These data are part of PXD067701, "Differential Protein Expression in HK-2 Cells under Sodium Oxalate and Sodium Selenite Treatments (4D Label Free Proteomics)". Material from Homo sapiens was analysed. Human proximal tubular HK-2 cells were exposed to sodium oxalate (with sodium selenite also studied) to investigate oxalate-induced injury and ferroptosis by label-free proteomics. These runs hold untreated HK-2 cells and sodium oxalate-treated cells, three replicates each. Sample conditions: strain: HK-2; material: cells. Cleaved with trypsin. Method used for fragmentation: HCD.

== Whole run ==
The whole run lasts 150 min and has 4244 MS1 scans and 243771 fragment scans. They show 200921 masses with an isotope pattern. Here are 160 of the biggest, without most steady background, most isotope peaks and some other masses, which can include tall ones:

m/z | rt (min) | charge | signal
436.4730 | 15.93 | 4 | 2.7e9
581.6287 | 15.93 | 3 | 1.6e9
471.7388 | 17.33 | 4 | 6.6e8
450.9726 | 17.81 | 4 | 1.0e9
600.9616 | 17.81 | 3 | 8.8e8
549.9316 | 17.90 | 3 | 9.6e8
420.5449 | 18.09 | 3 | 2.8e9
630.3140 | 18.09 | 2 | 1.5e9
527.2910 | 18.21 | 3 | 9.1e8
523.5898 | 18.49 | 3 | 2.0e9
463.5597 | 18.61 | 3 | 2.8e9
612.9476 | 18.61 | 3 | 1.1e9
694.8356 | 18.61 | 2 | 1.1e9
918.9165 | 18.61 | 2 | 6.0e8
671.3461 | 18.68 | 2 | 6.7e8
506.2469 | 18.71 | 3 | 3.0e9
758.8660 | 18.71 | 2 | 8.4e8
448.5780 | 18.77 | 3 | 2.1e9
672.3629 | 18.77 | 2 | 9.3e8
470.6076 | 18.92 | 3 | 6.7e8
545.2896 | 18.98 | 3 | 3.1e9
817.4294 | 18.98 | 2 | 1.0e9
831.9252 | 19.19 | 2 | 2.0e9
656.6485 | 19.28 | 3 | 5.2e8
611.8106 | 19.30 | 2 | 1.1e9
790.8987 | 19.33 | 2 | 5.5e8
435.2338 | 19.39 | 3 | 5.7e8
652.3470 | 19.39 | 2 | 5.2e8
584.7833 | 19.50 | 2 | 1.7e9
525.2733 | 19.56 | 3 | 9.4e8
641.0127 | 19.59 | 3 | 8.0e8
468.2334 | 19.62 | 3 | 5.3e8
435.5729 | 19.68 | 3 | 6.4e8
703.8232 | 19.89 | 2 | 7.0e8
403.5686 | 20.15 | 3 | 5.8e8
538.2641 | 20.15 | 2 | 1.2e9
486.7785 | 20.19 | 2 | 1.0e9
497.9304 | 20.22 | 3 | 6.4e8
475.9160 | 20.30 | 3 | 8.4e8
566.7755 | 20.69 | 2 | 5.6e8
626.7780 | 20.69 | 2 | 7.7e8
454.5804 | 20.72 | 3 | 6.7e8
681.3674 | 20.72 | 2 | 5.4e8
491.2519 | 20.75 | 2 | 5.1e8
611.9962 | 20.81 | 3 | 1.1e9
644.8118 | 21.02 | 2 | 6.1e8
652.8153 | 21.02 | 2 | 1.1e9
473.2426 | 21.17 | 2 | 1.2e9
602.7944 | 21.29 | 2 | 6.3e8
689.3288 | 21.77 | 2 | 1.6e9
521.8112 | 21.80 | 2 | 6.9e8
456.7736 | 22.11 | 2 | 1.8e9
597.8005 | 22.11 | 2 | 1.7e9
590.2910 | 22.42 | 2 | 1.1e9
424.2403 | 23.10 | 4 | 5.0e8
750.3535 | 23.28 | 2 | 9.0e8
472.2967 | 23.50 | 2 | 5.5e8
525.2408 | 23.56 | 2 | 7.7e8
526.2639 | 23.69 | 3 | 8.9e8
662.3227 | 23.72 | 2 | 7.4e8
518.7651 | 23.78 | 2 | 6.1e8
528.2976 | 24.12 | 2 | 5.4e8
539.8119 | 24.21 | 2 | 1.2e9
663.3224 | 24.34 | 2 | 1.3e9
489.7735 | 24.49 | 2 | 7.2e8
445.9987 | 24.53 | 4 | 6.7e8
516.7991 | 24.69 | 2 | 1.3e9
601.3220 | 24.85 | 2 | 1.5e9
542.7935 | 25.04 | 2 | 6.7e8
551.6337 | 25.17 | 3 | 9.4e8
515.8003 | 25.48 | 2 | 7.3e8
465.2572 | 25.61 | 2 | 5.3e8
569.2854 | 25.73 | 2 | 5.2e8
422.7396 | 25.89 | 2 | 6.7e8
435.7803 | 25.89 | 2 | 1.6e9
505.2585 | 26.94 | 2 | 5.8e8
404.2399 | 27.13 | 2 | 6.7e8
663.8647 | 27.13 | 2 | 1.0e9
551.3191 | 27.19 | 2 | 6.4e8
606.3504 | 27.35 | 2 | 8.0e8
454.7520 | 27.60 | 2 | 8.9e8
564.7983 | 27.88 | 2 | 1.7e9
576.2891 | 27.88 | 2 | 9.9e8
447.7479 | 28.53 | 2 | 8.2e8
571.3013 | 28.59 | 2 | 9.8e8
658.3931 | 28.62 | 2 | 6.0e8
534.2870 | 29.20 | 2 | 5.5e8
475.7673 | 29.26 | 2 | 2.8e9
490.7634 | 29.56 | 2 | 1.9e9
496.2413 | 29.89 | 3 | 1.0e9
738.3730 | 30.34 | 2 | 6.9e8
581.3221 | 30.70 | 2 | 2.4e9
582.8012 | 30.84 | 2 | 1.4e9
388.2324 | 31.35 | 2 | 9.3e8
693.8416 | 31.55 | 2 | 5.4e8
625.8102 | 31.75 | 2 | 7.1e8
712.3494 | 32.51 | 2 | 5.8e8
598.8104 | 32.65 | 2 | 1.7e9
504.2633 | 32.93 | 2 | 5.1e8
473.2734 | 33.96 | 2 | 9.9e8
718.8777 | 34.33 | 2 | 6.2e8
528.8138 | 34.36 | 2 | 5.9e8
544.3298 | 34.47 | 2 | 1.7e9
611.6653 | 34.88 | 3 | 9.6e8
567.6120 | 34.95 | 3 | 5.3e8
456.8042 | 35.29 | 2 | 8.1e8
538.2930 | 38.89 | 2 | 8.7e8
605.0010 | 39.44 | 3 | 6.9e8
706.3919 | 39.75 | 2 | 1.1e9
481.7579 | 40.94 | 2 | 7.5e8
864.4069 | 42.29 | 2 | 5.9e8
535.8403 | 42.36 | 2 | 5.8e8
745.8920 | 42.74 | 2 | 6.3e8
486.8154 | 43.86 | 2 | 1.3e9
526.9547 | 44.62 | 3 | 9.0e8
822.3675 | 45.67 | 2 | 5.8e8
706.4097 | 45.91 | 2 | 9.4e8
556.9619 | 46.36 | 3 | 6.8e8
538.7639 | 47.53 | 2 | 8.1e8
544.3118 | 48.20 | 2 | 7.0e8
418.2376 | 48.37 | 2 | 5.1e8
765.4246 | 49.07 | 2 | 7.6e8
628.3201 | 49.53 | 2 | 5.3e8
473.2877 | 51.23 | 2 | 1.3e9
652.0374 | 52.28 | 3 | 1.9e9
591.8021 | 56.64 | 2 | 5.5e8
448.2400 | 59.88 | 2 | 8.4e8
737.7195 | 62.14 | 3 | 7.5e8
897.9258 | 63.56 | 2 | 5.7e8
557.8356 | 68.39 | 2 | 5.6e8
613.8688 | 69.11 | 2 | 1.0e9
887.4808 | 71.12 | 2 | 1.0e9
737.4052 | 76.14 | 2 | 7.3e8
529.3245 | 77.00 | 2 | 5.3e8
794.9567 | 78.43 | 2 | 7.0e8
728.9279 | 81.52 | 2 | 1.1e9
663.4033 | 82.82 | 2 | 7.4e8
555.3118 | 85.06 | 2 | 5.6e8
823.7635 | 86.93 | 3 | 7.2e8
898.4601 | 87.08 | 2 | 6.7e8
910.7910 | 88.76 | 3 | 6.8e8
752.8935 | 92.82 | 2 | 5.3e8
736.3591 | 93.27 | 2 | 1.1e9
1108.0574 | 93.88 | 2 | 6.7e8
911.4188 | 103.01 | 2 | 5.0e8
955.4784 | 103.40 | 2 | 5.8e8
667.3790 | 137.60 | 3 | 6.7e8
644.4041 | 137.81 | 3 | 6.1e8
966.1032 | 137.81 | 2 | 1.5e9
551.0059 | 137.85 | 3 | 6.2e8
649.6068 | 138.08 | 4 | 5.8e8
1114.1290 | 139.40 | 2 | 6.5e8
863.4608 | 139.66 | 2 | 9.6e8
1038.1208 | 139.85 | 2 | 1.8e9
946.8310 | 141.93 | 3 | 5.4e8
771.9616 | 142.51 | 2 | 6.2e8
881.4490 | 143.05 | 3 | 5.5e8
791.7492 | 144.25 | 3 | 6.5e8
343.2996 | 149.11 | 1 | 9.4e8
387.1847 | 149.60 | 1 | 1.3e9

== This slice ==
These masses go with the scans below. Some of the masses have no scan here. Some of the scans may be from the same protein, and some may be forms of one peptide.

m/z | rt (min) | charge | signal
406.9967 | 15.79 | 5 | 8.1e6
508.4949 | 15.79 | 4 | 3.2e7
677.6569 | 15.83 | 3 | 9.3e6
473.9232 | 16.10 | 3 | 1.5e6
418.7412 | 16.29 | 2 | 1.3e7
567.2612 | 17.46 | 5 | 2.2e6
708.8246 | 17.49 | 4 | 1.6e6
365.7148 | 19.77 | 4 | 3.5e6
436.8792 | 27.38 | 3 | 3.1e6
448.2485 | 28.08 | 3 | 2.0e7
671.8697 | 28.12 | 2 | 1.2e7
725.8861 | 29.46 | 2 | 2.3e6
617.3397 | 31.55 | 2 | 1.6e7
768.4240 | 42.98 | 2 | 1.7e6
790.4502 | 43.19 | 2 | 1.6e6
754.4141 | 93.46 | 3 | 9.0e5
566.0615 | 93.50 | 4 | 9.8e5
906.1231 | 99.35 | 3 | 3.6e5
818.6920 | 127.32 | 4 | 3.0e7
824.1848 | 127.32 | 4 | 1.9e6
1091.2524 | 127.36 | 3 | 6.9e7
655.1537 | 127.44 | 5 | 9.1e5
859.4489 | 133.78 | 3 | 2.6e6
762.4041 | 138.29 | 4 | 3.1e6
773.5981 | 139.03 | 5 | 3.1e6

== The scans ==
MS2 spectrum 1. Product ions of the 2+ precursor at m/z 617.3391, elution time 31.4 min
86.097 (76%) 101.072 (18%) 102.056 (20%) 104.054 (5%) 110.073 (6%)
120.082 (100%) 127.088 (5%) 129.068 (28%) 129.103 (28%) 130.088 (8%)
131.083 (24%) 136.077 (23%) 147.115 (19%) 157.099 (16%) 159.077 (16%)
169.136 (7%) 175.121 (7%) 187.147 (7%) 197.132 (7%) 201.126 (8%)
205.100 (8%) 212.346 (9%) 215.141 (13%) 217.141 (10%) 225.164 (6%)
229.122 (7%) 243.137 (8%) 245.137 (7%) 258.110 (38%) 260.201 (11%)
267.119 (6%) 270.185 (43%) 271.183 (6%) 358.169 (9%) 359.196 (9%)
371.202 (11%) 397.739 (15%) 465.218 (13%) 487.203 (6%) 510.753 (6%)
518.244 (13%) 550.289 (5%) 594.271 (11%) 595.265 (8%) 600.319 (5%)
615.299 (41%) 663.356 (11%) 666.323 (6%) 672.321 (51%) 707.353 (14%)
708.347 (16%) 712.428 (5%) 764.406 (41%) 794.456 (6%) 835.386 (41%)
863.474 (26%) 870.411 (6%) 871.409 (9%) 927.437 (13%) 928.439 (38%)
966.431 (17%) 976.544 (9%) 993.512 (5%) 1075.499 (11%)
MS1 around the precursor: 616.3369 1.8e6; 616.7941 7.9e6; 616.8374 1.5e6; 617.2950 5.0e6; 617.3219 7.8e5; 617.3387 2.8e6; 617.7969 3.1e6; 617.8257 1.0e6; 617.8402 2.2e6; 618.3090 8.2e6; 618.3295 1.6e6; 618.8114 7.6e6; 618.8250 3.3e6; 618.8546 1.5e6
Matched peaks: 147.115 y1 | 260.201 y2 | 663.356 y6 | 764.406 y7 | 863.474 y8 | 976.544 y9 | 129.068 b2 | 258.110 b3 | 371.202 b4 | 129.103 y1-H2O | 130.088 y1-NH3 | 101.072 a2 | 86.097 imm. L/I | 102.056 imm. E
Proposed sequence: GAELVTC(cam)GSVLK
How sure: 99%
Other candidates: none
Source protein: Stromal cell-derived factor 2-like protein 1 (SDF2L1, Q9HCN8)

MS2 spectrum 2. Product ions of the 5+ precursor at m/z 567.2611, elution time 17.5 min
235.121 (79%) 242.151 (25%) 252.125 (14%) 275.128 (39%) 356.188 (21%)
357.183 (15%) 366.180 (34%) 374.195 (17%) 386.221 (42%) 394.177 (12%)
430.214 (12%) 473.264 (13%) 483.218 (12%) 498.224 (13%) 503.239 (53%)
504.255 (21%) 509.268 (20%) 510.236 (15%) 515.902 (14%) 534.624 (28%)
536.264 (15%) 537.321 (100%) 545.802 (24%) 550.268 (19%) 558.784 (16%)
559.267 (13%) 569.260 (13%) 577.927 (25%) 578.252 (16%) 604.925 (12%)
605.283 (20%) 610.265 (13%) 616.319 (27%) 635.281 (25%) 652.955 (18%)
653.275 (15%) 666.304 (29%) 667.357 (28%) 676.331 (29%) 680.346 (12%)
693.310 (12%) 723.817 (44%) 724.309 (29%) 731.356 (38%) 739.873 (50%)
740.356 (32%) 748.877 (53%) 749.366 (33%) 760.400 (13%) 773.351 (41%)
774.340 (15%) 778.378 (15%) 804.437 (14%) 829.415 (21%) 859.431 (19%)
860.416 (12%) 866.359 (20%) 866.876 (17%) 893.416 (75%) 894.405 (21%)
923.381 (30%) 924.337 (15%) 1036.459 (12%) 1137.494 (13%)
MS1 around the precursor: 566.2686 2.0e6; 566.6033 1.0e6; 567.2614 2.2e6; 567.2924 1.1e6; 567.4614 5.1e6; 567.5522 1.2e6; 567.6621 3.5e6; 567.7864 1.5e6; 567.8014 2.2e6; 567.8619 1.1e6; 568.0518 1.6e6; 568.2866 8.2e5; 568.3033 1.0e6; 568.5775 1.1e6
Matched peaks: 498.224 y3 | 635.281 y4 | 1036.459 y7 | 1137.494 y8 | 569.260 y8++ | 666.304 y10++ | 723.817 y11++ | 773.351 y12++ | 515.902 y12+++ | 866.359 y14++ | 577.927 y14+++ | 923.381 y15++ | 275.128 b2 | 374.195 b3 | 503.239 b4 | 252.125 b4++ | 616.319 b5 | 731.356 b6 | 366.180 b6++ | 859.431 b7 | 430.214 b7++ | 356.188 b3-H2O | 357.183 b6-H2O++
Proposed sequence: HHVELDQQNGEVDGHTIC(cam)QHC(cam)YR
How sure: 99%
Other candidates: none
Source protein: Pogo transposable element with ZNF domain (POGZ, Q7Z3K3)

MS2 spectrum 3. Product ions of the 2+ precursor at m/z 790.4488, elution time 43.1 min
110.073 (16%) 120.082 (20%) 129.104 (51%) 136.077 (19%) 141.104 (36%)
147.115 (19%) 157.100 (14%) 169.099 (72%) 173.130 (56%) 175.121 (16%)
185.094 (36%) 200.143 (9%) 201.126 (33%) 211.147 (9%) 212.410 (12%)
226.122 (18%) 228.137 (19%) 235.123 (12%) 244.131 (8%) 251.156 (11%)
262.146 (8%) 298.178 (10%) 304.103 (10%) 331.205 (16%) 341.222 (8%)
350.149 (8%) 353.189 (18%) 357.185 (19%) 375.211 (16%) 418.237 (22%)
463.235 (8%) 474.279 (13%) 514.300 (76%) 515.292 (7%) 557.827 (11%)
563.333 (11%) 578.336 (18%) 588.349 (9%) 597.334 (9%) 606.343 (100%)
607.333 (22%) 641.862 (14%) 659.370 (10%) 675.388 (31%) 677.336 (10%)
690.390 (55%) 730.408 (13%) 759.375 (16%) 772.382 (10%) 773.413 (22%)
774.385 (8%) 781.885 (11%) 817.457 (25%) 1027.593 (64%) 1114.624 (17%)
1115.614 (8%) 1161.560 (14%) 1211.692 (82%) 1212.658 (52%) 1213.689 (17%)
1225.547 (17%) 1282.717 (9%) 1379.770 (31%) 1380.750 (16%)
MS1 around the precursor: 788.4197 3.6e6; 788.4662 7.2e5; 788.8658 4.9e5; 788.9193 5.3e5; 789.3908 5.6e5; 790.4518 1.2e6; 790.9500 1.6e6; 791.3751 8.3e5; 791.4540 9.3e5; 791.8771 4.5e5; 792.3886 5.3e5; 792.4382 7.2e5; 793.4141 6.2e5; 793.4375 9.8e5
Matched peaks: 147.115 y1 | 331.205 y3 | 418.237 y4 | 817.457 y9 | 1027.593 y11 | 514.300 y11++ | 1114.624 y12 | 606.343 y13++ | 1282.717 y14 | 641.862 y14++ | 1379.770 y15 | 690.390 y15++ | 201.126 b2 | 298.178 b3 | 129.104 y1-H2O | 597.334 y13-H2O++ | 173.130 a2 | 353.189 int(PAPS)
Proposed sequence: TVPAPSPLSAAAVSPSK
How sure: 99%
Other candidates: none
Source protein: Reticulon-4 (RTN4, Q9NQC3)

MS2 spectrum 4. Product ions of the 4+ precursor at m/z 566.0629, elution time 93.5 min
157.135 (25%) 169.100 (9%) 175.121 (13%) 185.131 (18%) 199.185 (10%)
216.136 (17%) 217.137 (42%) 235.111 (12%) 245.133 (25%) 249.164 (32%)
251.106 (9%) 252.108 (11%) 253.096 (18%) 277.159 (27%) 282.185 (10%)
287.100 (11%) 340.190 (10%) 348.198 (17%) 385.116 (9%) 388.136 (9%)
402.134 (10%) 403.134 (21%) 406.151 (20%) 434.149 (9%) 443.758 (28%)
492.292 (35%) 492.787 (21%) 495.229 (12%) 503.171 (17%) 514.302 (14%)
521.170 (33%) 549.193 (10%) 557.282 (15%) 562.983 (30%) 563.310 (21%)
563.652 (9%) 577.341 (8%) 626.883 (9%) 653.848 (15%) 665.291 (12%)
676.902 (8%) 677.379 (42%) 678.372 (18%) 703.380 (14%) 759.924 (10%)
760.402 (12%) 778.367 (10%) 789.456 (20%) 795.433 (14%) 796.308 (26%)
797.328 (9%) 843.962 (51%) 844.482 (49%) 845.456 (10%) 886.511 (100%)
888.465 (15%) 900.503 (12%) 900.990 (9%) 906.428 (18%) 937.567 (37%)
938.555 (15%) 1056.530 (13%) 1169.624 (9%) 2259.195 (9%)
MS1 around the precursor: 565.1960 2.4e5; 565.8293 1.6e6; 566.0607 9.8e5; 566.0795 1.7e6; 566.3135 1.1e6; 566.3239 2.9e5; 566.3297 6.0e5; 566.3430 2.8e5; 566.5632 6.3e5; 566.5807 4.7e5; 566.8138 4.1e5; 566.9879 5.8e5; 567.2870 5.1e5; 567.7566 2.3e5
Matched peaks: 175.121 y1 | 514.302 y4 | 937.567 y8 | 676.902 y12++ | 253.096 b2 | 495.229 b4
Proposed sequence: DHLEWDLTVSKPLNVELPR
How sure: 90%
Other candidates: none
Source protein: Protein-serine O-palmitoleoyltransferase porcupine (PORCN, Q9H237)

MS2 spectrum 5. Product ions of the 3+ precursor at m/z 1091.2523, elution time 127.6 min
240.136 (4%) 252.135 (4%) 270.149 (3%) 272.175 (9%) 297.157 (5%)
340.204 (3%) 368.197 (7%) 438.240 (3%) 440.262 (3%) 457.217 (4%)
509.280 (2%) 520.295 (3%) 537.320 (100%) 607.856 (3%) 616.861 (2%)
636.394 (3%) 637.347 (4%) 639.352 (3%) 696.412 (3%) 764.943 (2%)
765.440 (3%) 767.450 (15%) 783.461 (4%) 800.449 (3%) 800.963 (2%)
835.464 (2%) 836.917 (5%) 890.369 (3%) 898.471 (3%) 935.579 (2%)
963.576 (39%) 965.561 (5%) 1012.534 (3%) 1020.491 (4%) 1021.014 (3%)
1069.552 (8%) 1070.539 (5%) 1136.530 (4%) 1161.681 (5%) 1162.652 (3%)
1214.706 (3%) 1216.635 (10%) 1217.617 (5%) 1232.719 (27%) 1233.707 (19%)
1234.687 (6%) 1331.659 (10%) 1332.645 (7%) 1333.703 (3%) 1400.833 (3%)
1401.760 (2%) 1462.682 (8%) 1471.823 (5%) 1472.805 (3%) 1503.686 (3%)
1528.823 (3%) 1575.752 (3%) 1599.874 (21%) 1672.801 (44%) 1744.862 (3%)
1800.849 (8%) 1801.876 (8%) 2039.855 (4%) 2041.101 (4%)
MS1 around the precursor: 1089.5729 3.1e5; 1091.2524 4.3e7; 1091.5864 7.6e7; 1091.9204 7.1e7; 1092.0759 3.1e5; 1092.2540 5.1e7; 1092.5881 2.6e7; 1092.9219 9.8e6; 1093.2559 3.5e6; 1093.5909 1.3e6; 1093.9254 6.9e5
Matched peaks: 272.175 y2 | 440.262 y4 | 537.320 y5 | 636.394 y6 | 783.461 y7 | 898.471 y8 | 1012.534 y9 | 1069.552 y10 | 1216.635 y11 | 1331.659 y12 | 1462.682 y13 | 1575.752 y14 | 1672.801 y15 | 836.917 y15++ | 1800.849 y17 | 1020.491 y20++ | 696.412 b8 | 767.450 b9 | 963.576 b11 | 1161.681 b13 | 1232.719 b14 | 616.861 b14++ | 1471.823 b17 | 1528.823 b18 | 764.943 b18++ | 1599.874 b19 | 800.449 b19++ | 520.295 y5-NH3 | 1214.706 b14-H2O | 607.856 b14-H2O++ | 935.579 a11 | 240.136 int(PAA) | 252.135 int(PTA-H2O) | 270.149 int(PTA) | 297.157 int(PAAG) | 368.197 int(PAAGA) | 438.240 int(PTAPA) | 457.217 int(PLMD) | 509.280 int(PTAPAA) | 765.440 b18++ M+1
Proposed sequence: KPAAGLSAAPVPTAPAAGAPLMDFGNDFVPPAPR
How sure: 99%
Other candidates: none
Source protein: Reticulon-4 (RTN4, Q9NQC3)

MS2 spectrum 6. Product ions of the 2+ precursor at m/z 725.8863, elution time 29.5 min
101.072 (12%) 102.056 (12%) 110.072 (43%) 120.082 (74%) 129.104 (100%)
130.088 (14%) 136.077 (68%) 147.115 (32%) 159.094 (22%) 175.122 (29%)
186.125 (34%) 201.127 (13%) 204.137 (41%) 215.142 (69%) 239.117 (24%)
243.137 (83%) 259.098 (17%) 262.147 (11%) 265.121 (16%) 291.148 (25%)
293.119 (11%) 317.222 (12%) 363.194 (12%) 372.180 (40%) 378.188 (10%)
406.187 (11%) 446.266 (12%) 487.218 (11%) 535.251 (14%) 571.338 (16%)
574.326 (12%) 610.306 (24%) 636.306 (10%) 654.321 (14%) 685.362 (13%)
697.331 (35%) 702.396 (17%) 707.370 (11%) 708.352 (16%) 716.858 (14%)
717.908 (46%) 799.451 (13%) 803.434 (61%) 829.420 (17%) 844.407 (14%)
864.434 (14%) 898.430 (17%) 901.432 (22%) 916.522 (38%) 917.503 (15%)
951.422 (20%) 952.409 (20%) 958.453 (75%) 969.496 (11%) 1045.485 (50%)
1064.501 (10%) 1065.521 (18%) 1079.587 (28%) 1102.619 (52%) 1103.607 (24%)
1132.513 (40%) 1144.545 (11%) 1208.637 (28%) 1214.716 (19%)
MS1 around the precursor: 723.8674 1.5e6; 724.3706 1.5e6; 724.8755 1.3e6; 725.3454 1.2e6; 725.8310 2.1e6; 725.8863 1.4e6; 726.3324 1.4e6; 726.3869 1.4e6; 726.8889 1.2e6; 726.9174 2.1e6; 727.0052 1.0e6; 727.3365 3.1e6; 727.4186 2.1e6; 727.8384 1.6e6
Matched peaks: 147.115 y1 | 204.137 y2 | 317.222 y3 | 446.266 y4 | 574.326 y5 | 803.434 y7 | 916.522 y8 | 1079.587 y9 | 1208.637 y10 | 243.137 b2 | 372.180 b3 | 535.251 b4 | 129.104 y1-H2O | 130.088 y1-NH3 | 186.125 y2-H2O | 685.362 y6-NH3 | 215.142 a2 | 487.218 int(TQQE) | 101.072 imm. Q | 102.056 imm. E | 136.077 imm. Y
Proposed sequence: LEEYLTQQEIGK
How sure: 99%
Other candidates: none
Source protein: Ankyrin repeat and LEM domain-containing protein 2 (ANKLE2, Q86XL3)

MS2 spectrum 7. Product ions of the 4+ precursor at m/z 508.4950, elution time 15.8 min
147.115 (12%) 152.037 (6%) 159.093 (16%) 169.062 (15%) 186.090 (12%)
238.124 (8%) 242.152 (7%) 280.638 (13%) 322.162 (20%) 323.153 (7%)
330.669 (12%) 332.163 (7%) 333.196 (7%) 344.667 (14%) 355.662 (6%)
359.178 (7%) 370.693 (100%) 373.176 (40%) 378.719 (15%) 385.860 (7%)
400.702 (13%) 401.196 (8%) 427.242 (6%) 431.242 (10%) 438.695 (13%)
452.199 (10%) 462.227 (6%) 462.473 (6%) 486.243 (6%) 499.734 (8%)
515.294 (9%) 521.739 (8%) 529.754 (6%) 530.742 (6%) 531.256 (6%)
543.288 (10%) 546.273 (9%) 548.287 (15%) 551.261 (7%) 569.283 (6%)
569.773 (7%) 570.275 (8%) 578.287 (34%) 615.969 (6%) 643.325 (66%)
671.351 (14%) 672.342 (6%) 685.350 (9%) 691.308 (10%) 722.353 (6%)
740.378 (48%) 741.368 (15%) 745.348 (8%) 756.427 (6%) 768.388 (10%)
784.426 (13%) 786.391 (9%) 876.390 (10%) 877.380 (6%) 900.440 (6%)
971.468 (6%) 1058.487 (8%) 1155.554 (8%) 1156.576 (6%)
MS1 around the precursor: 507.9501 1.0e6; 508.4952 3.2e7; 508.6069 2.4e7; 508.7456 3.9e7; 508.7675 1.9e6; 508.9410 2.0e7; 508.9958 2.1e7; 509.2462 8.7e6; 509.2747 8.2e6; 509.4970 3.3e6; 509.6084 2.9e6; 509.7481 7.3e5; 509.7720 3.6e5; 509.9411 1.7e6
Matched peaks: 147.115 y1 | 333.196 y2 | 548.287 y4 | 685.350 y5 | 786.391 y6 | 900.440 y7 | 971.468 y8 | 486.243 y8++ | 1058.487 y9 | 529.754 y9++ | 1155.554 y10 | 578.287 y10++ | 385.860 y10+++ | 570.275 y15+++ | 615.969 y16+++ | 186.090 b2 | 323.153 b3 | 452.199 b4 | 551.261 b5 | 344.667 b6++ | 745.348 b7 | 373.176 b7++ | 876.390 b8 | 438.695 b8++ | 530.742 b10++ | 531.256 y4-NH3 | 768.388 y6-H2O | 569.283 y10-H2O++ | 569.773 y10-NH3++ | 169.062 b2-NH3 | 521.739 b10-H2O++ | 159.093 imm. W
Proposed sequence: GQHEVHGMPSANTHNTWK
How sure: 99%
Other candidates: none
Source protein: Stromal cell-derived factor 2-like protein 1 (SDF2L1, Q9HCN8)

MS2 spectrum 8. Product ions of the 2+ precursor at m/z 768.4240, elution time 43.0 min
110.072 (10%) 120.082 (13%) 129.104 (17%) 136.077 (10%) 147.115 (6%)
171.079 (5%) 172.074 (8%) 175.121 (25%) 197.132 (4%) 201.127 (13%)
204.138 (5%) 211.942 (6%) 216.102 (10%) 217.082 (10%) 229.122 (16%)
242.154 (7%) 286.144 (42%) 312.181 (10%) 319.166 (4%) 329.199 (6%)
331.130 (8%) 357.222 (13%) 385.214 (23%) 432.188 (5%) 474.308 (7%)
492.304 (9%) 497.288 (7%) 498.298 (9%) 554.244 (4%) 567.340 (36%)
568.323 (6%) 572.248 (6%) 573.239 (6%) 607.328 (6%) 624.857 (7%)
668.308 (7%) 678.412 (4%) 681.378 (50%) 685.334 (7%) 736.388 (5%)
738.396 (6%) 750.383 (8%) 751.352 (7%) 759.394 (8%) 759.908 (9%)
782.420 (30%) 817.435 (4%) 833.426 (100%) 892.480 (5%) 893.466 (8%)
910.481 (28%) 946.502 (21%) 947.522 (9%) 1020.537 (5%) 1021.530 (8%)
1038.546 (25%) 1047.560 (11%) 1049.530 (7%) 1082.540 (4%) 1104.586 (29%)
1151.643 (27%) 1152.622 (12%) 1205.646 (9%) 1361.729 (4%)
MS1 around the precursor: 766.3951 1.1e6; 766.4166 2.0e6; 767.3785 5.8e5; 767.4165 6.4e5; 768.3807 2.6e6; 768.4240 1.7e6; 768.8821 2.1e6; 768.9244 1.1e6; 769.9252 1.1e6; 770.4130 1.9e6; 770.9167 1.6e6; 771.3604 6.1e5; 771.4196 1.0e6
Matched peaks: 175.121 y1 | 329.199 y3 | 497.288 y5 | 681.378 y7 | 782.420 y8 | 910.481 y9 | 1038.546 y10 | 1151.643 y11 | 229.122 b2 | 286.144 b3 | 385.214 b4 | 498.298 b5 | 1361.729 b14 | 892.480 y9-H2O | 893.466 y9-NH3 | 1020.537 y10-H2O | 1021.530 b10-H2O | 201.127 a2 | 759.908 p-NH3++
Proposed sequence: DLGVLQQTPSPAGPR
How sure: 99%
Other candidates: none
Source protein: Glycerol-3-phosphate acyltransferase 2, mitochondrial (GPAT2, Q6NUI2)
Probably mixed in: TDNTGTLPEDVAFR [z=2] - 331.130 b3 | 607.328 y5 | 833.426 y7 | 1047.560 y9 | 1104.586 y10

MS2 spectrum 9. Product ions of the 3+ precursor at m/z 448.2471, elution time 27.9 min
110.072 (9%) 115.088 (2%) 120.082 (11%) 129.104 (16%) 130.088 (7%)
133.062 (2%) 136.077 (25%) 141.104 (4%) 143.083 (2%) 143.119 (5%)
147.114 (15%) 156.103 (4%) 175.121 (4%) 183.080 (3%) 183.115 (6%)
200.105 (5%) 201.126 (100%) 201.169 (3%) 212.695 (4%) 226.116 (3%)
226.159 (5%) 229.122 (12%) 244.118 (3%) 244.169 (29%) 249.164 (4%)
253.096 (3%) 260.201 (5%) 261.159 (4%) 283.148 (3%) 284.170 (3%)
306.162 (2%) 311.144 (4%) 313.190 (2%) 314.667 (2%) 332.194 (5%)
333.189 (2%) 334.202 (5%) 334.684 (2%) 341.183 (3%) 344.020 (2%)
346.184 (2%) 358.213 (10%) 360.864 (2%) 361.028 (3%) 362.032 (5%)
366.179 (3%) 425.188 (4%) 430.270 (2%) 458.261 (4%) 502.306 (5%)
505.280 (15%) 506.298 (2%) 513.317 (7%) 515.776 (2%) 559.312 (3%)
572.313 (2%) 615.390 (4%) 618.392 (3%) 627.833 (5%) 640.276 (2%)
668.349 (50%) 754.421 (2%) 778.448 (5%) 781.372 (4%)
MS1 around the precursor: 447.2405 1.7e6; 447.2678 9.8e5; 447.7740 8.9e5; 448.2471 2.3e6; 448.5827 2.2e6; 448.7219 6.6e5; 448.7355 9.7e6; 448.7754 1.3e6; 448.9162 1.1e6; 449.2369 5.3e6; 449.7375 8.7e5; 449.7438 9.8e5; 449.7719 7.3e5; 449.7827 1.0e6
Matched peaks: 147.114 y1 | 261.159 y2 | 332.194 y3 | 502.306 y5 | 615.390 y6 | 778.448 y7 | 458.261 y8++ | 515.776 y9++ | 572.313 y10++ | 200.105 b2 | 313.190 b3 | 129.104 y1-H2O | 130.088 y1-NH3 | 627.833 y11-NH3++ | 183.080 b2-NH3 | 366.179 int(IDH) | 110.072 imm. H | 136.077 imm. Y
Proposed sequence: AQIDHYLGLANK
How sure: 99%
Other candidates: none
Source protein: Reticulon-4 (RTN4, Q9NQC3)

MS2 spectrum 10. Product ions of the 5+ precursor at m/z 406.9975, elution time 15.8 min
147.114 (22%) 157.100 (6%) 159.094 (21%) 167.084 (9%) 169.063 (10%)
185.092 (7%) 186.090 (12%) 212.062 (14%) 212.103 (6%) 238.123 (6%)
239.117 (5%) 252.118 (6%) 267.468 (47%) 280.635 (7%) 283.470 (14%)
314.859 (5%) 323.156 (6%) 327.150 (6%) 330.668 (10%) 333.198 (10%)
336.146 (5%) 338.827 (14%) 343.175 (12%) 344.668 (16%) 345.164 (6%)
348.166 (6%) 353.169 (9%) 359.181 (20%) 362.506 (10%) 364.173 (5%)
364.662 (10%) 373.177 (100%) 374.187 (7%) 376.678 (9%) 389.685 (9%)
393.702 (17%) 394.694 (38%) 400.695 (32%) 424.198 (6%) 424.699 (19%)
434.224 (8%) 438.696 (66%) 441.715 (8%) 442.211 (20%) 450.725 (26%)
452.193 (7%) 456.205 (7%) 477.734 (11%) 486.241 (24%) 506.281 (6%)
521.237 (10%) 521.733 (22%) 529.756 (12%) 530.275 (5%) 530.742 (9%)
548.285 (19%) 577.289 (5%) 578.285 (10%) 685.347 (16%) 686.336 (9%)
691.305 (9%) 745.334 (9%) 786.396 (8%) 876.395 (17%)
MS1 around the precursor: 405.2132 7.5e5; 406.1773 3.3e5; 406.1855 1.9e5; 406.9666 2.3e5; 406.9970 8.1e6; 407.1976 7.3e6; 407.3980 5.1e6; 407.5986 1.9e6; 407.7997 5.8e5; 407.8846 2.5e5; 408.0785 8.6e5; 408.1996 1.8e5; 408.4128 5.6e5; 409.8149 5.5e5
Same neutral mass as scan 7, at another charge and at about the same time. The peaks in common include scan 7's y1, y2, y4, y5, y6, y8++, y9++ and y10++.
Matched peaks: 147.114 y1 | 333.198 y2 | 548.285 y4 | 685.347 y5 | 343.175 y5++ | 786.396 y6 | 393.702 y6++ | 450.725 y7++ | 486.241 y8++ | 529.756 y9++ | 578.285 y10++ | 186.090 b2 | 452.193 b4 | 344.668 b6++ | 745.334 b7 | 373.177 b7++ | 876.395 b8 | 438.696 b8++ | 530.742 b10++ | 530.275 y4-H2O | 441.715 y7-H2O++ | 442.211 y7-NH3++ | 477.734 y8-NH3++ | 521.237 y9-NH3++ | 169.063 b2-NH3 | 336.146 b6-NH3++ | 364.173 b7-H2O++ | 364.662 b7-NH3++ | 521.733 b10-H2O++ | 424.198 a4 | 157.100 int(PS-CO) | 167.084 int(PS-H2O) | 185.092 int(PS) | 239.117 int(TH) | 159.094 imm. W
Proposed sequence: GQHEVHGMPSANTHNTWK
How sure: 99%
Other candidates: none
Source protein: Stromal cell-derived factor 2-like protein 1 (SDF2L1, Q9HCN8)

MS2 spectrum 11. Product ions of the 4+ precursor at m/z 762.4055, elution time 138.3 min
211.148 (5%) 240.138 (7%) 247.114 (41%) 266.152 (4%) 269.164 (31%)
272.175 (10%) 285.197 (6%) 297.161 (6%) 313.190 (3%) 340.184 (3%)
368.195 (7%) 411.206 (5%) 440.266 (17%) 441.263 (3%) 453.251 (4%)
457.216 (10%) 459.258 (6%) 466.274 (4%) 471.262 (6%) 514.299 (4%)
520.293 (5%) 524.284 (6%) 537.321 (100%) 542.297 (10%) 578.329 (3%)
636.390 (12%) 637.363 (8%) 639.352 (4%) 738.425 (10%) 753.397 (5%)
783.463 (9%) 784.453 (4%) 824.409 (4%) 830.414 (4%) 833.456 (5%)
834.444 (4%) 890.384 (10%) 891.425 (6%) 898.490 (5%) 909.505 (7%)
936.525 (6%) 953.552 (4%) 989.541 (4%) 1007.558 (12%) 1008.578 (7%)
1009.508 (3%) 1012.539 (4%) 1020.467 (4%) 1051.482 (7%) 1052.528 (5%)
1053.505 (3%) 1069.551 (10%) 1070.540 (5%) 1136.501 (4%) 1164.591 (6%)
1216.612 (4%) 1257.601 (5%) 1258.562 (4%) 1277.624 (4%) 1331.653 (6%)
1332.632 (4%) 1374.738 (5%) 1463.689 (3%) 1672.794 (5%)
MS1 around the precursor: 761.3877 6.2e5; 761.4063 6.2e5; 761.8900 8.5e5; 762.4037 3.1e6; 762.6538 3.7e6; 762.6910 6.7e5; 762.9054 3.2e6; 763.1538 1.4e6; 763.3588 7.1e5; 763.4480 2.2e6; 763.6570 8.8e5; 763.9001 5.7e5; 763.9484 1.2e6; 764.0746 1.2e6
Against scan 5, this peptide measures about 225.14 Da lighter. Recurring here: that scan's y5, y6, y7, y8, y9, y10, y11 and y12. Shifted by that mass: that scan's b8 to 471.262 (b6 here), b9 to 542.297 (b7 here), b11 to 738.425 (b9 here), b13 to 936.525 (b11 here), b14 to 1007.558 (b12 here).
Matched peaks: 272.175 y2 | 440.266 y4 | 537.321 y5 | 269.164 y5++ | 636.390 y6 | 783.463 y7 | 898.490 y8 | 1012.539 y9 | 1069.551 y10 | 1216.612 y11 | 1331.653 y12 | 313.190 b4 | 471.262 b6 | 542.297 b7 | 639.352 b8 | 738.425 b9 | 936.525 b11 | 1007.558 b12 | 1374.738 b17 | 520.293 y5-NH3 | 1052.528 y10-NH3 | 453.251 b6-H2O | 524.284 b7-H2O | 989.541 b12-H2O | 285.197 a4 | 211.148 int(PL) | 240.138 int(AAP) | 266.152 int(PPA) | 297.161 int(PAAG) | 368.195 int(PAAGA) | 457.216 int(PLMD) | 466.274 int(PVPTA)
Proposed sequence: AAGLSAAPVPTAPAAGAPLMDFGNDFVPPAPR
How sure: 99%
Other candidates: none
Source protein: Reticulon-4 (RTN4, Q9NQC3)

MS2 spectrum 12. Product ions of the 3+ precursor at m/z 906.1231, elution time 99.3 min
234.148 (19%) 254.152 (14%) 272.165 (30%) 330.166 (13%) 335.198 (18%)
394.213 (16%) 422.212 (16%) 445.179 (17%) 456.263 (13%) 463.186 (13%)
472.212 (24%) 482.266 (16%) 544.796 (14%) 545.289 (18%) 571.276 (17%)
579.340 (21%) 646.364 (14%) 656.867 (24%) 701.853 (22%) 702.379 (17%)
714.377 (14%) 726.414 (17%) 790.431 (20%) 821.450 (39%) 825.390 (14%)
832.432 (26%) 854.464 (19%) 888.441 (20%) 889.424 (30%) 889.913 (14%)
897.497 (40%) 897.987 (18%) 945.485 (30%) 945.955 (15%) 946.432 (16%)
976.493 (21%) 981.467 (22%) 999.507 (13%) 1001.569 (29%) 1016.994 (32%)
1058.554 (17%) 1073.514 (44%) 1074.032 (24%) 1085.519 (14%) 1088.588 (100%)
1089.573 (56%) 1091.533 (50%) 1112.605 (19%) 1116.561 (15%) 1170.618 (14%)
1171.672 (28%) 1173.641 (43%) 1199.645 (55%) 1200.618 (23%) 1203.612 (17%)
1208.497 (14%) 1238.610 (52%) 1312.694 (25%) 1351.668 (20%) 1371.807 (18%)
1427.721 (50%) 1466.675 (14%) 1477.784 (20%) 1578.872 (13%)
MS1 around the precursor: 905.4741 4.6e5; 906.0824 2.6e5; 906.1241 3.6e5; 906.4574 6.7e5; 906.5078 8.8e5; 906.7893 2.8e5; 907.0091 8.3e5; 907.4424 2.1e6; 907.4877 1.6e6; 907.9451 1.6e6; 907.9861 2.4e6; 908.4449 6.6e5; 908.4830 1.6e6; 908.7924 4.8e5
Matched peaks: 579.340 y5 | 726.414 y6 | 854.464 y7 | 1088.588 y9 | 544.796 y9++ | 1203.612 y10 | 889.424 y15++ | 945.955 y16++ | 981.467 y17++ | 1016.994 y18++ | 1073.514 y19++ | 472.212 b4 | 571.276 b5 | 394.213 y3-NH3
Proposed sequence: LDQDVLAALEC(cam)ADVDPHQFPAVHR
How sure: 90%
Other candidates: none
Source protein: Ankyrin repeat and LEM domain-containing protein 2 (ANKLE2, Q86XL3)

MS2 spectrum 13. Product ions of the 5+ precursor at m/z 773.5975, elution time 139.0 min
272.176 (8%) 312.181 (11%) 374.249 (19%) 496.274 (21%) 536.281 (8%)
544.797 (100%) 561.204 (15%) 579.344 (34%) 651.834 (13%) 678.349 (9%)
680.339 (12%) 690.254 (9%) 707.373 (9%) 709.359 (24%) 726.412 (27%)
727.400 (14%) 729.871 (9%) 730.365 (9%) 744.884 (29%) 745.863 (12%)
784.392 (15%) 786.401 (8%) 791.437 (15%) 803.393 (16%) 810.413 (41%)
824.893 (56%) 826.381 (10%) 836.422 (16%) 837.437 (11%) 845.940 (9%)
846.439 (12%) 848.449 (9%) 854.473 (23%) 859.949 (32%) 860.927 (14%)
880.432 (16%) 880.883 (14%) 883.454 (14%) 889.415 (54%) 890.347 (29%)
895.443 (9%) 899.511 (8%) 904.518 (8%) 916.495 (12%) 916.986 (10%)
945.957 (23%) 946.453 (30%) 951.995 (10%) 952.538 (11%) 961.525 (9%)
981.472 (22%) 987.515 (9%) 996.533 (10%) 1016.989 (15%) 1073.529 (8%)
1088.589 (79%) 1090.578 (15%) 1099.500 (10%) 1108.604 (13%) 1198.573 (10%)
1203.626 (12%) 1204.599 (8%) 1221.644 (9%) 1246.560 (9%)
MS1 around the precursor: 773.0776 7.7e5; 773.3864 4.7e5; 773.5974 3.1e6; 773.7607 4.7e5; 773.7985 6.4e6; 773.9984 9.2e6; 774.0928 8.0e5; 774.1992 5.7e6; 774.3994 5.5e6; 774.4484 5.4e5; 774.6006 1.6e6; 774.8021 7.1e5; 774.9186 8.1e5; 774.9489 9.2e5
Compared with scan 12, the neutral mass is about 1147.60 Da heavier. Shared peaks include that scan's y9, y9++, y10, y15++, y16++, y17++, y18++ and y19++.
Matched peaks: 312.181 y2 | 579.344 y5 | 726.412 y6 | 854.473 y7 | 496.274 y8++ | 1088.589 y9 | 544.797 y9++ | 1203.626 y10 | 651.834 y11++ | 709.359 y12++ | 744.884 y13++ | 824.893 y14++ | 889.415 y15++ | 945.957 y16++ | 981.472 y17++ | 1016.989 y18++ | 1073.529 y19++ | 374.249 b3 | 707.373 b6 | 836.422 b7 | 810.413 b14++ | 859.949 b15++ | 916.495 b16++ | 951.995 b17++ | 987.515 b18++ | 1108.604 b20++ | 837.437 y7-NH3 | 536.281 y9-NH3++ | 880.883 y15-NH3++ | 680.339 b12-NH3++ | 946.453 y16++ M+1
Proposed sequence: LFLFGEEPSKLDQDVLAALEC(cam)ADVDPHQFPAVHR
How sure: 99%
Other candidates: none
Source protein: Ankyrin repeat and LEM domain-containing protein 2 (ANKLE2, Q86XL3)

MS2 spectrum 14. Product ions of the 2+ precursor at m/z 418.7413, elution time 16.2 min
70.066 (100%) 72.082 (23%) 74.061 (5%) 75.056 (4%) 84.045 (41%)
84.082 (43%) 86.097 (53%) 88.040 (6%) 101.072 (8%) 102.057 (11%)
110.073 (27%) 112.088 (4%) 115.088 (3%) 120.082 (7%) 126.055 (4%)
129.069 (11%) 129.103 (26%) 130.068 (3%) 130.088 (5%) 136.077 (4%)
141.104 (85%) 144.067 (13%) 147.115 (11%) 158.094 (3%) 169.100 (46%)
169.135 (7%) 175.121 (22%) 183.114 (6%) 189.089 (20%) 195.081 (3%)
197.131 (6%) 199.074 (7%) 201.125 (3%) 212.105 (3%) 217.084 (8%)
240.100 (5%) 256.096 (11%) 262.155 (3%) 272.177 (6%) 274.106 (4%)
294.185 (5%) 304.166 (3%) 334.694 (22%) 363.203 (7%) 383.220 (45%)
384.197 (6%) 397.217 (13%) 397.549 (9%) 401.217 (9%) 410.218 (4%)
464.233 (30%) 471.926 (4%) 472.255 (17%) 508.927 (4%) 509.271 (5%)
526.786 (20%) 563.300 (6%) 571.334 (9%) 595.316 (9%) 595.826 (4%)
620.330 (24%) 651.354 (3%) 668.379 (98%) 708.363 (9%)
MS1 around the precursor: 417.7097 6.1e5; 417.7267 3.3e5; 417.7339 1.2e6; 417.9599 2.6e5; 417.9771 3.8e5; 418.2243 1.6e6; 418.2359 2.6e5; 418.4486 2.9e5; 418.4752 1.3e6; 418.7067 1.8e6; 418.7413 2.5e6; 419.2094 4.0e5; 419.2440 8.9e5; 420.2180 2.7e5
Matched peaks: 175.121 y1 | 304.166 y2 | 401.217 y3 | 472.255 y4 | 571.334 y5 | 668.379 y6 | 334.694 y6++ | 383.220 y7++ | 169.100 b2 | 158.094 y1-NH3 | 384.197 y3-NH3 | 651.354 y6-NH3 | 141.104 a2 | 410.218 p-NH3++ | 169.135 int(PV-CO) | 197.131 int(PV) | 294.185 int(PPV) | 70.066 imm. P | 72.082 imm. V | 84.045 imm. E-H2O | 102.057 imm. E | 112.088 imm. R-NH3
Proposed sequence: APPVAPER
How sure: 99%
Other candidates: none
Source protein: Reticulon-4 (RTN4, Q9NQC3)

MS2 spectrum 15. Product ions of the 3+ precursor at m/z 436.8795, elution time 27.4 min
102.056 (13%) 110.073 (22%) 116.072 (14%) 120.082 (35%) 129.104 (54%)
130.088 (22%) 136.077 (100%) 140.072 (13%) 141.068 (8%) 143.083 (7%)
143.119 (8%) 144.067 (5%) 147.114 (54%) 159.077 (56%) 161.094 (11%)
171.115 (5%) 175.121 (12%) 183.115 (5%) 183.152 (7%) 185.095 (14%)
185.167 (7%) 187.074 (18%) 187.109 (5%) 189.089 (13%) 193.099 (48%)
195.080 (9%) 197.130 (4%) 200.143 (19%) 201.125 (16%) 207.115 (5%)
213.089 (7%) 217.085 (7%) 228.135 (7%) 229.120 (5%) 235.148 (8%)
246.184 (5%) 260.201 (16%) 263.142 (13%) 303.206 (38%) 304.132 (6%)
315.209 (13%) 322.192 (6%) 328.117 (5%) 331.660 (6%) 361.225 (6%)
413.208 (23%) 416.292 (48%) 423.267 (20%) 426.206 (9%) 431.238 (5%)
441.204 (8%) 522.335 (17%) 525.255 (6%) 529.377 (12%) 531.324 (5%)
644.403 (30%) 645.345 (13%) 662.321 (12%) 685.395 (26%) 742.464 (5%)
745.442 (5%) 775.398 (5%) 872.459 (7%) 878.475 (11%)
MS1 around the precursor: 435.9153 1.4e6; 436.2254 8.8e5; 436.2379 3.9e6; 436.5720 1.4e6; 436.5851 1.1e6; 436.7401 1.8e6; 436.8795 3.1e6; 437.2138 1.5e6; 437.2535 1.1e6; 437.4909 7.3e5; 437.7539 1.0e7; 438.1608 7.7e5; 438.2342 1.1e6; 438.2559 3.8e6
Matched peaks: 147.114 y1 | 525.255 y4 | 662.321 y5 | 331.660 y5++ | 775.398 y6 | 872.459 y7 | 129.104 y1-H2O | 130.088 y1-NH3 | 193.099 a2 | 110.073 imm. H | 120.082 imm. F | 136.077 imm. Y
Proposed sequence: GYDTPLHFAC(cam)K
How sure: 80%
Other candidates: another sequence or form [20%]
Source protein: Ankyrin repeat and LEM domain-containing protein 2 (ANKLE2, Q86XL3), if the peptide is right

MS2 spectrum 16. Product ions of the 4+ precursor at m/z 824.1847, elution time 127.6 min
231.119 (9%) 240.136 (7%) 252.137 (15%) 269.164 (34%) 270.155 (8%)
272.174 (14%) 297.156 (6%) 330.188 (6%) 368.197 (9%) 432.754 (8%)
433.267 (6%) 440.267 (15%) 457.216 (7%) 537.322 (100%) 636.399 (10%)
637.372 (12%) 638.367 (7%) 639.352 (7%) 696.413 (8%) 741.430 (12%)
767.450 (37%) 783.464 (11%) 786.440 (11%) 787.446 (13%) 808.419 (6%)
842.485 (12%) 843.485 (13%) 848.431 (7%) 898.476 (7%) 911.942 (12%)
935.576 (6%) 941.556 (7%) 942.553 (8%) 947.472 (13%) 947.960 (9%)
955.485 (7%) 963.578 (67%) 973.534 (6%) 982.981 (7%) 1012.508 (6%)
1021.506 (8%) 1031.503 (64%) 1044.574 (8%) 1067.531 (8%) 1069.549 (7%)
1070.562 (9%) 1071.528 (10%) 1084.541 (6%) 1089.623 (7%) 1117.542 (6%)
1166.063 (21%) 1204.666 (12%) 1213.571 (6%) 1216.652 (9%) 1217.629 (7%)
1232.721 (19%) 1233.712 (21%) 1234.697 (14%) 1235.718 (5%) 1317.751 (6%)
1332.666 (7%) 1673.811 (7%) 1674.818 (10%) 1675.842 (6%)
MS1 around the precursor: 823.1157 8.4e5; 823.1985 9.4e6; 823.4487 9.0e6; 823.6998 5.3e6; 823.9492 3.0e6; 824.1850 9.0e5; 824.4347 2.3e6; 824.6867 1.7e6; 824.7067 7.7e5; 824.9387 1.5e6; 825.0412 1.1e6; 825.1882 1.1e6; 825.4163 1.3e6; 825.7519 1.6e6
Matched peaks: 272.174 y2 | 440.267 y4 | 537.322 y5 | 269.164 y5++ | 636.399 y6 | 783.464 y7 | 898.476 y8 | 1069.549 y10 | 911.942 y17++ | 947.472 y18++ | 982.981 y19++ | 1031.503 y20++ | 1117.542 y22++ | 1166.063 y23++ | 696.413 b8 | 767.450 b9 | 432.754 b10++ | 963.578 b11 | 1232.721 b14 | 935.576 a11 | 240.136 int(PAA) | 368.197 int(PAAGA)
Proposed sequence: KPAAGLSAAPVPTAPAAGAPLMDFGNDFVPPAPR plus a sodium ion in place of a proton (+21.982 Da), site not determined
How sure: 40%
Other candidates: another sequence or form [60%]
Source protein: Reticulon-4 (RTN4, Q9NQC3), if the peptide is right

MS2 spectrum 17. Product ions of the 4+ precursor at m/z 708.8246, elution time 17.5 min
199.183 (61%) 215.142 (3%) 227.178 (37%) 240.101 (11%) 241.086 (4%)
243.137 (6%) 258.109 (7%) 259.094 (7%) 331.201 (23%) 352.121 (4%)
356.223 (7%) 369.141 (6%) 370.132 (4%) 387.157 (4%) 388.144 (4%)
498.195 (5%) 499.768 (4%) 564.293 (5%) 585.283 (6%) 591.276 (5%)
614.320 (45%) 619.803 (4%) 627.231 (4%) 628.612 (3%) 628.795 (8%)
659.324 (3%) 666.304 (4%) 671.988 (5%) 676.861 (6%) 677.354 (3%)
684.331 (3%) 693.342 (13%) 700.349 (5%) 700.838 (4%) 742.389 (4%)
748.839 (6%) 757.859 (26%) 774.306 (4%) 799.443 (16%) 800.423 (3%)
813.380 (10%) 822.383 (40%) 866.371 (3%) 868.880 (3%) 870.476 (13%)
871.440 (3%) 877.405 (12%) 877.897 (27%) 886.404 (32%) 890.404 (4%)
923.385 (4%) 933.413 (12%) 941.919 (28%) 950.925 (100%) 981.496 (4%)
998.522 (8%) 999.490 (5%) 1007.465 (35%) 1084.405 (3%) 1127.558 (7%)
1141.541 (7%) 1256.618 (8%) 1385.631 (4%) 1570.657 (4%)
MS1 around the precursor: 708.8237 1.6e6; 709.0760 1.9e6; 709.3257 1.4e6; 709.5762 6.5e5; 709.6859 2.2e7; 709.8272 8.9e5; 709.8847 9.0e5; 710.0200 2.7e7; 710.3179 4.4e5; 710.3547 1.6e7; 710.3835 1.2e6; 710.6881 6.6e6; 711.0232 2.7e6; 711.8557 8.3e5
Matched peaks: 866.371 y14++ | 923.385 y15++ | 890.404 b16-NH3++
Proposed sequence: HHVELDQQNGEVDGHTIC(cam)QHC(cam)YR
How sure: 60%
Other candidates: another sequence or form [40%]
Source protein: Pogo transposable element with ZNF domain (POGZ, Q7Z3K3), if the peptide is right

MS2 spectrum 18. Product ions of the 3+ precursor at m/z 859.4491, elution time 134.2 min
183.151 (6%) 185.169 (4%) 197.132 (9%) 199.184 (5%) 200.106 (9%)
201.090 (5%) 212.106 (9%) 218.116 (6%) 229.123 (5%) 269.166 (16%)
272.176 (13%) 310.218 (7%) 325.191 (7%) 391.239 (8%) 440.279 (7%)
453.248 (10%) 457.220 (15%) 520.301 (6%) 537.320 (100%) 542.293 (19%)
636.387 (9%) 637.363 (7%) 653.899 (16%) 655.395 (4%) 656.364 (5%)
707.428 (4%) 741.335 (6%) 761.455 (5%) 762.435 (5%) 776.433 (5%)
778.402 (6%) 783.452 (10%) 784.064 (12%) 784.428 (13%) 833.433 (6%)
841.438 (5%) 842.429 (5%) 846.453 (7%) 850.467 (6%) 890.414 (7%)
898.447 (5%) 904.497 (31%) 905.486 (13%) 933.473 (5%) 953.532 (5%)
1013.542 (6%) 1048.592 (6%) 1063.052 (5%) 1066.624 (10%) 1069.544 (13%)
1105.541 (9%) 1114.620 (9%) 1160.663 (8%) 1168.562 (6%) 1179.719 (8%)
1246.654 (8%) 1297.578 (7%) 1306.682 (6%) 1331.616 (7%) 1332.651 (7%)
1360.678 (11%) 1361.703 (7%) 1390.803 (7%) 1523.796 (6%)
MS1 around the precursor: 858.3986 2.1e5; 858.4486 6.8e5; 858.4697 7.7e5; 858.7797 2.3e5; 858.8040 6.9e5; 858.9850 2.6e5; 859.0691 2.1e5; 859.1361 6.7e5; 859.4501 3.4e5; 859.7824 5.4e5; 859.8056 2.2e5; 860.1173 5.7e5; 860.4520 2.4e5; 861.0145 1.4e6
Relative to scan 11, the neutral mass is about 470.27 Da lighter. Shared peaks include that scan's y2, y5, y5++, y6, y7 and y10.
Matched peaks: 272.176 y2 | 537.320 y5 | 269.166 y5++ | 636.387 y6 | 783.452 y7 | 1069.544 y10 | 1331.616 y12 | 776.433 b9 | 904.497 b11 | 1114.620 b13 | 1360.678 b15 | 200.106 int(AAG)
Proposed sequence: APVPTAPAAGAPLMDFGNDFVPPAPR
How sure: 90%
Other candidates: none
Source protein: Reticulon-4 (RTN4, Q9NQC3)

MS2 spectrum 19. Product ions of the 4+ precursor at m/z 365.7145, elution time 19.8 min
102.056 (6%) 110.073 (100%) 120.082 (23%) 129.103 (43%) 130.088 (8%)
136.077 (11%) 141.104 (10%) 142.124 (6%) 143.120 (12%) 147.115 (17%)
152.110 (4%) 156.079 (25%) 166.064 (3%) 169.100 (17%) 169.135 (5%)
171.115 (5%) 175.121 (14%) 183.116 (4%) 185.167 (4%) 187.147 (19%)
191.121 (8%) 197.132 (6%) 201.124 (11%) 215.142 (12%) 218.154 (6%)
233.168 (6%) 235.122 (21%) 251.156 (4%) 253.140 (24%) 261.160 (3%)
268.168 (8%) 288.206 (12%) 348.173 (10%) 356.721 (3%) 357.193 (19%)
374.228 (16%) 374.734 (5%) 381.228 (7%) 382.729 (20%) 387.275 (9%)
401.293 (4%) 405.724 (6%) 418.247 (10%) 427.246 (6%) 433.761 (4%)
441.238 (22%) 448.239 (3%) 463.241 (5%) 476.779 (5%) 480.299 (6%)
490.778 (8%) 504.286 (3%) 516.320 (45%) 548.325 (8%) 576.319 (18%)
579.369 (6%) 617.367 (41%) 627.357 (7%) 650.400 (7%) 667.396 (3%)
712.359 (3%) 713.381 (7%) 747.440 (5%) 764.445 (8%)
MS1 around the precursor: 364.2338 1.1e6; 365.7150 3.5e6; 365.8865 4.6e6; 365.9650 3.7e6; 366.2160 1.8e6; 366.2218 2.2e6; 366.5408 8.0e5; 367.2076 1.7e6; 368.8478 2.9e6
Matched peaks: 156.079 y1 | 381.228 y3 | 191.121 y3++ | 480.299 y4 | 579.369 y5 | 650.400 y6 | 747.440 y7 | 374.228 y7++ | 463.241 b4 | 576.319 b5 | 713.381 b6 | 357.193 b6++ | 405.724 b7++ | 441.238 b8++ | 490.778 b9++ | 235.122 y2-H2O | 348.173 b3-H2O | 548.325 a5 | 268.168 int(PAV) | 110.073 imm. H
Proposed sequence: HDLPLHPAVVKPH
How sure: 99%
Other candidates: none
Source protein: Probable ATP-dependent RNA helicase DDX56 (DDX56, Q9NY93)

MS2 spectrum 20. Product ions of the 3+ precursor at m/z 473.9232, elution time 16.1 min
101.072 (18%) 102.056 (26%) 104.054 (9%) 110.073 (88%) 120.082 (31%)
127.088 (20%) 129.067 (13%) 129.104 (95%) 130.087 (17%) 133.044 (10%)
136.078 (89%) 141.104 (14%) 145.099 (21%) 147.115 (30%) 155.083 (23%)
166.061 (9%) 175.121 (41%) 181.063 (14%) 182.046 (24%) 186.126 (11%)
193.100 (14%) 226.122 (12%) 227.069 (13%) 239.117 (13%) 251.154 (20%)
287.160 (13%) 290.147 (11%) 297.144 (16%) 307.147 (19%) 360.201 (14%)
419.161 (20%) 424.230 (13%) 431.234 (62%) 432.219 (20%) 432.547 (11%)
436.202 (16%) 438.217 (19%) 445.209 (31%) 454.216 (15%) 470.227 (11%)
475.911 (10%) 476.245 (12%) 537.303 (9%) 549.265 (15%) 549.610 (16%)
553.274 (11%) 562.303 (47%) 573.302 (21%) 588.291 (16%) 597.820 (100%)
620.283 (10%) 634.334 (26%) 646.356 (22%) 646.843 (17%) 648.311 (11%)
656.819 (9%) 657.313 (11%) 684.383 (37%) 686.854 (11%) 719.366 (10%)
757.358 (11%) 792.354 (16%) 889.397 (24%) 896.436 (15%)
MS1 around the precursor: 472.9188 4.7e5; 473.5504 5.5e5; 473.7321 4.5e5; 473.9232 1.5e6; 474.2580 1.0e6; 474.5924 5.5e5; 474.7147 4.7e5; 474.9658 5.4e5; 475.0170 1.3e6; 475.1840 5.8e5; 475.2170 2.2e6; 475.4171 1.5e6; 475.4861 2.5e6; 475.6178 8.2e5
Matched peaks: 175.121 y1 | 476.245 y4 | 573.302 y5 | 287.160 y5++ | 562.303 y10++ | 597.820 y11++ | 646.356 y12++ | 431.234 y12+++ | 129.067 b2 | 226.122 b3 | 424.230 b9++ | 101.072 a2 | 102.056 imm. E
Proposed sequence: AGPAARPPEPTAER
How sure: 99%
Other candidates: none
Source protein: Erythroferrone (ERFE, Q4G0M1)

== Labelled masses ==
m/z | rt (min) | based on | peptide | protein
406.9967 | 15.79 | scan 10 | GQHEVHGMPSANTHNTWK | SDF2L1
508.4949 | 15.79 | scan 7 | GQHEVHGMPSANTHNTWK | SDF2L1
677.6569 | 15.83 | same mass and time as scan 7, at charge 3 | GQHEVHGMPSANTHNTWK | SDF2L1
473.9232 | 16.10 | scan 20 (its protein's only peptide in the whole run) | AGPAARPPEPTAER | ERFE (rests on one peptide)
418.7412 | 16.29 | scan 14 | APPVAPER | RTN4
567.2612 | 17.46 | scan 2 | HHVELDQQNGEVDGHTIC(cam)QHC(cam)YR | POGZ
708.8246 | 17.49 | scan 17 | HHVELDQQNGEVDGHTIC(cam)QHC(cam)YR (uncertain) | POGZ, if the peptide is right
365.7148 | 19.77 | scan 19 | HDLPLHPAVVKPH | DDX56
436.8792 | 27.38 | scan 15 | GYDTPLHFAC(cam)K (uncertain) | ANKLE2, if the peptide is right
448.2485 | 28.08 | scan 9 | AQIDHYLGLANK | RTN4
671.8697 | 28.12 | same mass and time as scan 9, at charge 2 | AQIDHYLGLANK | RTN4
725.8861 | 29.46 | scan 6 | LEEYLTQQEIGK | ANKLE2
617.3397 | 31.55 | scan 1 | GAELVTC(cam)GSVLK | SDF2L1
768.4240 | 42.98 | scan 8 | DLGVLQQTPSPAGPR | GPAT2
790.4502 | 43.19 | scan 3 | TVPAPSPLSAAAVSPSK | RTN4
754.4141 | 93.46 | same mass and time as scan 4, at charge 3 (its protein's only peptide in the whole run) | DHLEWDLTVSKPLNVELPR | PORCN (rests on one peptide)
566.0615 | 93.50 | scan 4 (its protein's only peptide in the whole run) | DHLEWDLTVSKPLNVELPR | PORCN (rests on one peptide)
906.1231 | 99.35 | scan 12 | LDQDVLAALEC(cam)ADVDPHQFPAVHR | ANKLE2
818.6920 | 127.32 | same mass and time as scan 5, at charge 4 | KPAAGLSAAPVPTAPAAGAPLMDFGNDFVPPAPR | RTN4
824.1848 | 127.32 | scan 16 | KPAAGLSAAPVPTAPAAGAPLMDFGNDFVPPAPR, carrying a sodium ion in place of a proton (+21.982 Da) at an undetermined site (only a guess) | RTN4, if the peptide is right
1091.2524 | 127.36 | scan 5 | KPAAGLSAAPVPTAPAAGAPLMDFGNDFVPPAPR | RTN4
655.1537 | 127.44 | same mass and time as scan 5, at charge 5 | KPAAGLSAAPVPTAPAAGAPLMDFGNDFVPPAPR | RTN4
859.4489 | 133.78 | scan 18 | APVPTAPAAGAPLMDFGNDFVPPAPR | RTN4
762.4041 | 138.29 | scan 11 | AAGLSAAPVPTAPAAGAPLMDFGNDFVPPAPR | RTN4
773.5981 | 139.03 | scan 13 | LFLFGEEPSKLDQDVLAALEC(cam)ADVDPHQFPAVHR | ANKLE2

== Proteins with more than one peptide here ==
- Scans 1, 7 and 10: 2 peptides of Stromal cell-derived factor 2-like protein 1 (SDF2L1, Q9HCN8). These scans cover residues 32-43 and 184-201 of its 221 residues.
- Scans 3, 5, 9, 11, 14 and 18: 6 peptides of Reticulon-4 (RTN4, Q9NQC3). These scans cover residues 58-91, 97-104, 116-132 and 1160-1171 of its 1192 residues. Scan 16 may belong here too.
- Scans 6, 12 and 13: 3 peptides of Ankyrin repeat and LEM domain-containing protein 2 (ANKLE2, Q86XL3). These scans cover residues 599-610 and 824-857 of its 938 residues. Scan 15 may belong here too.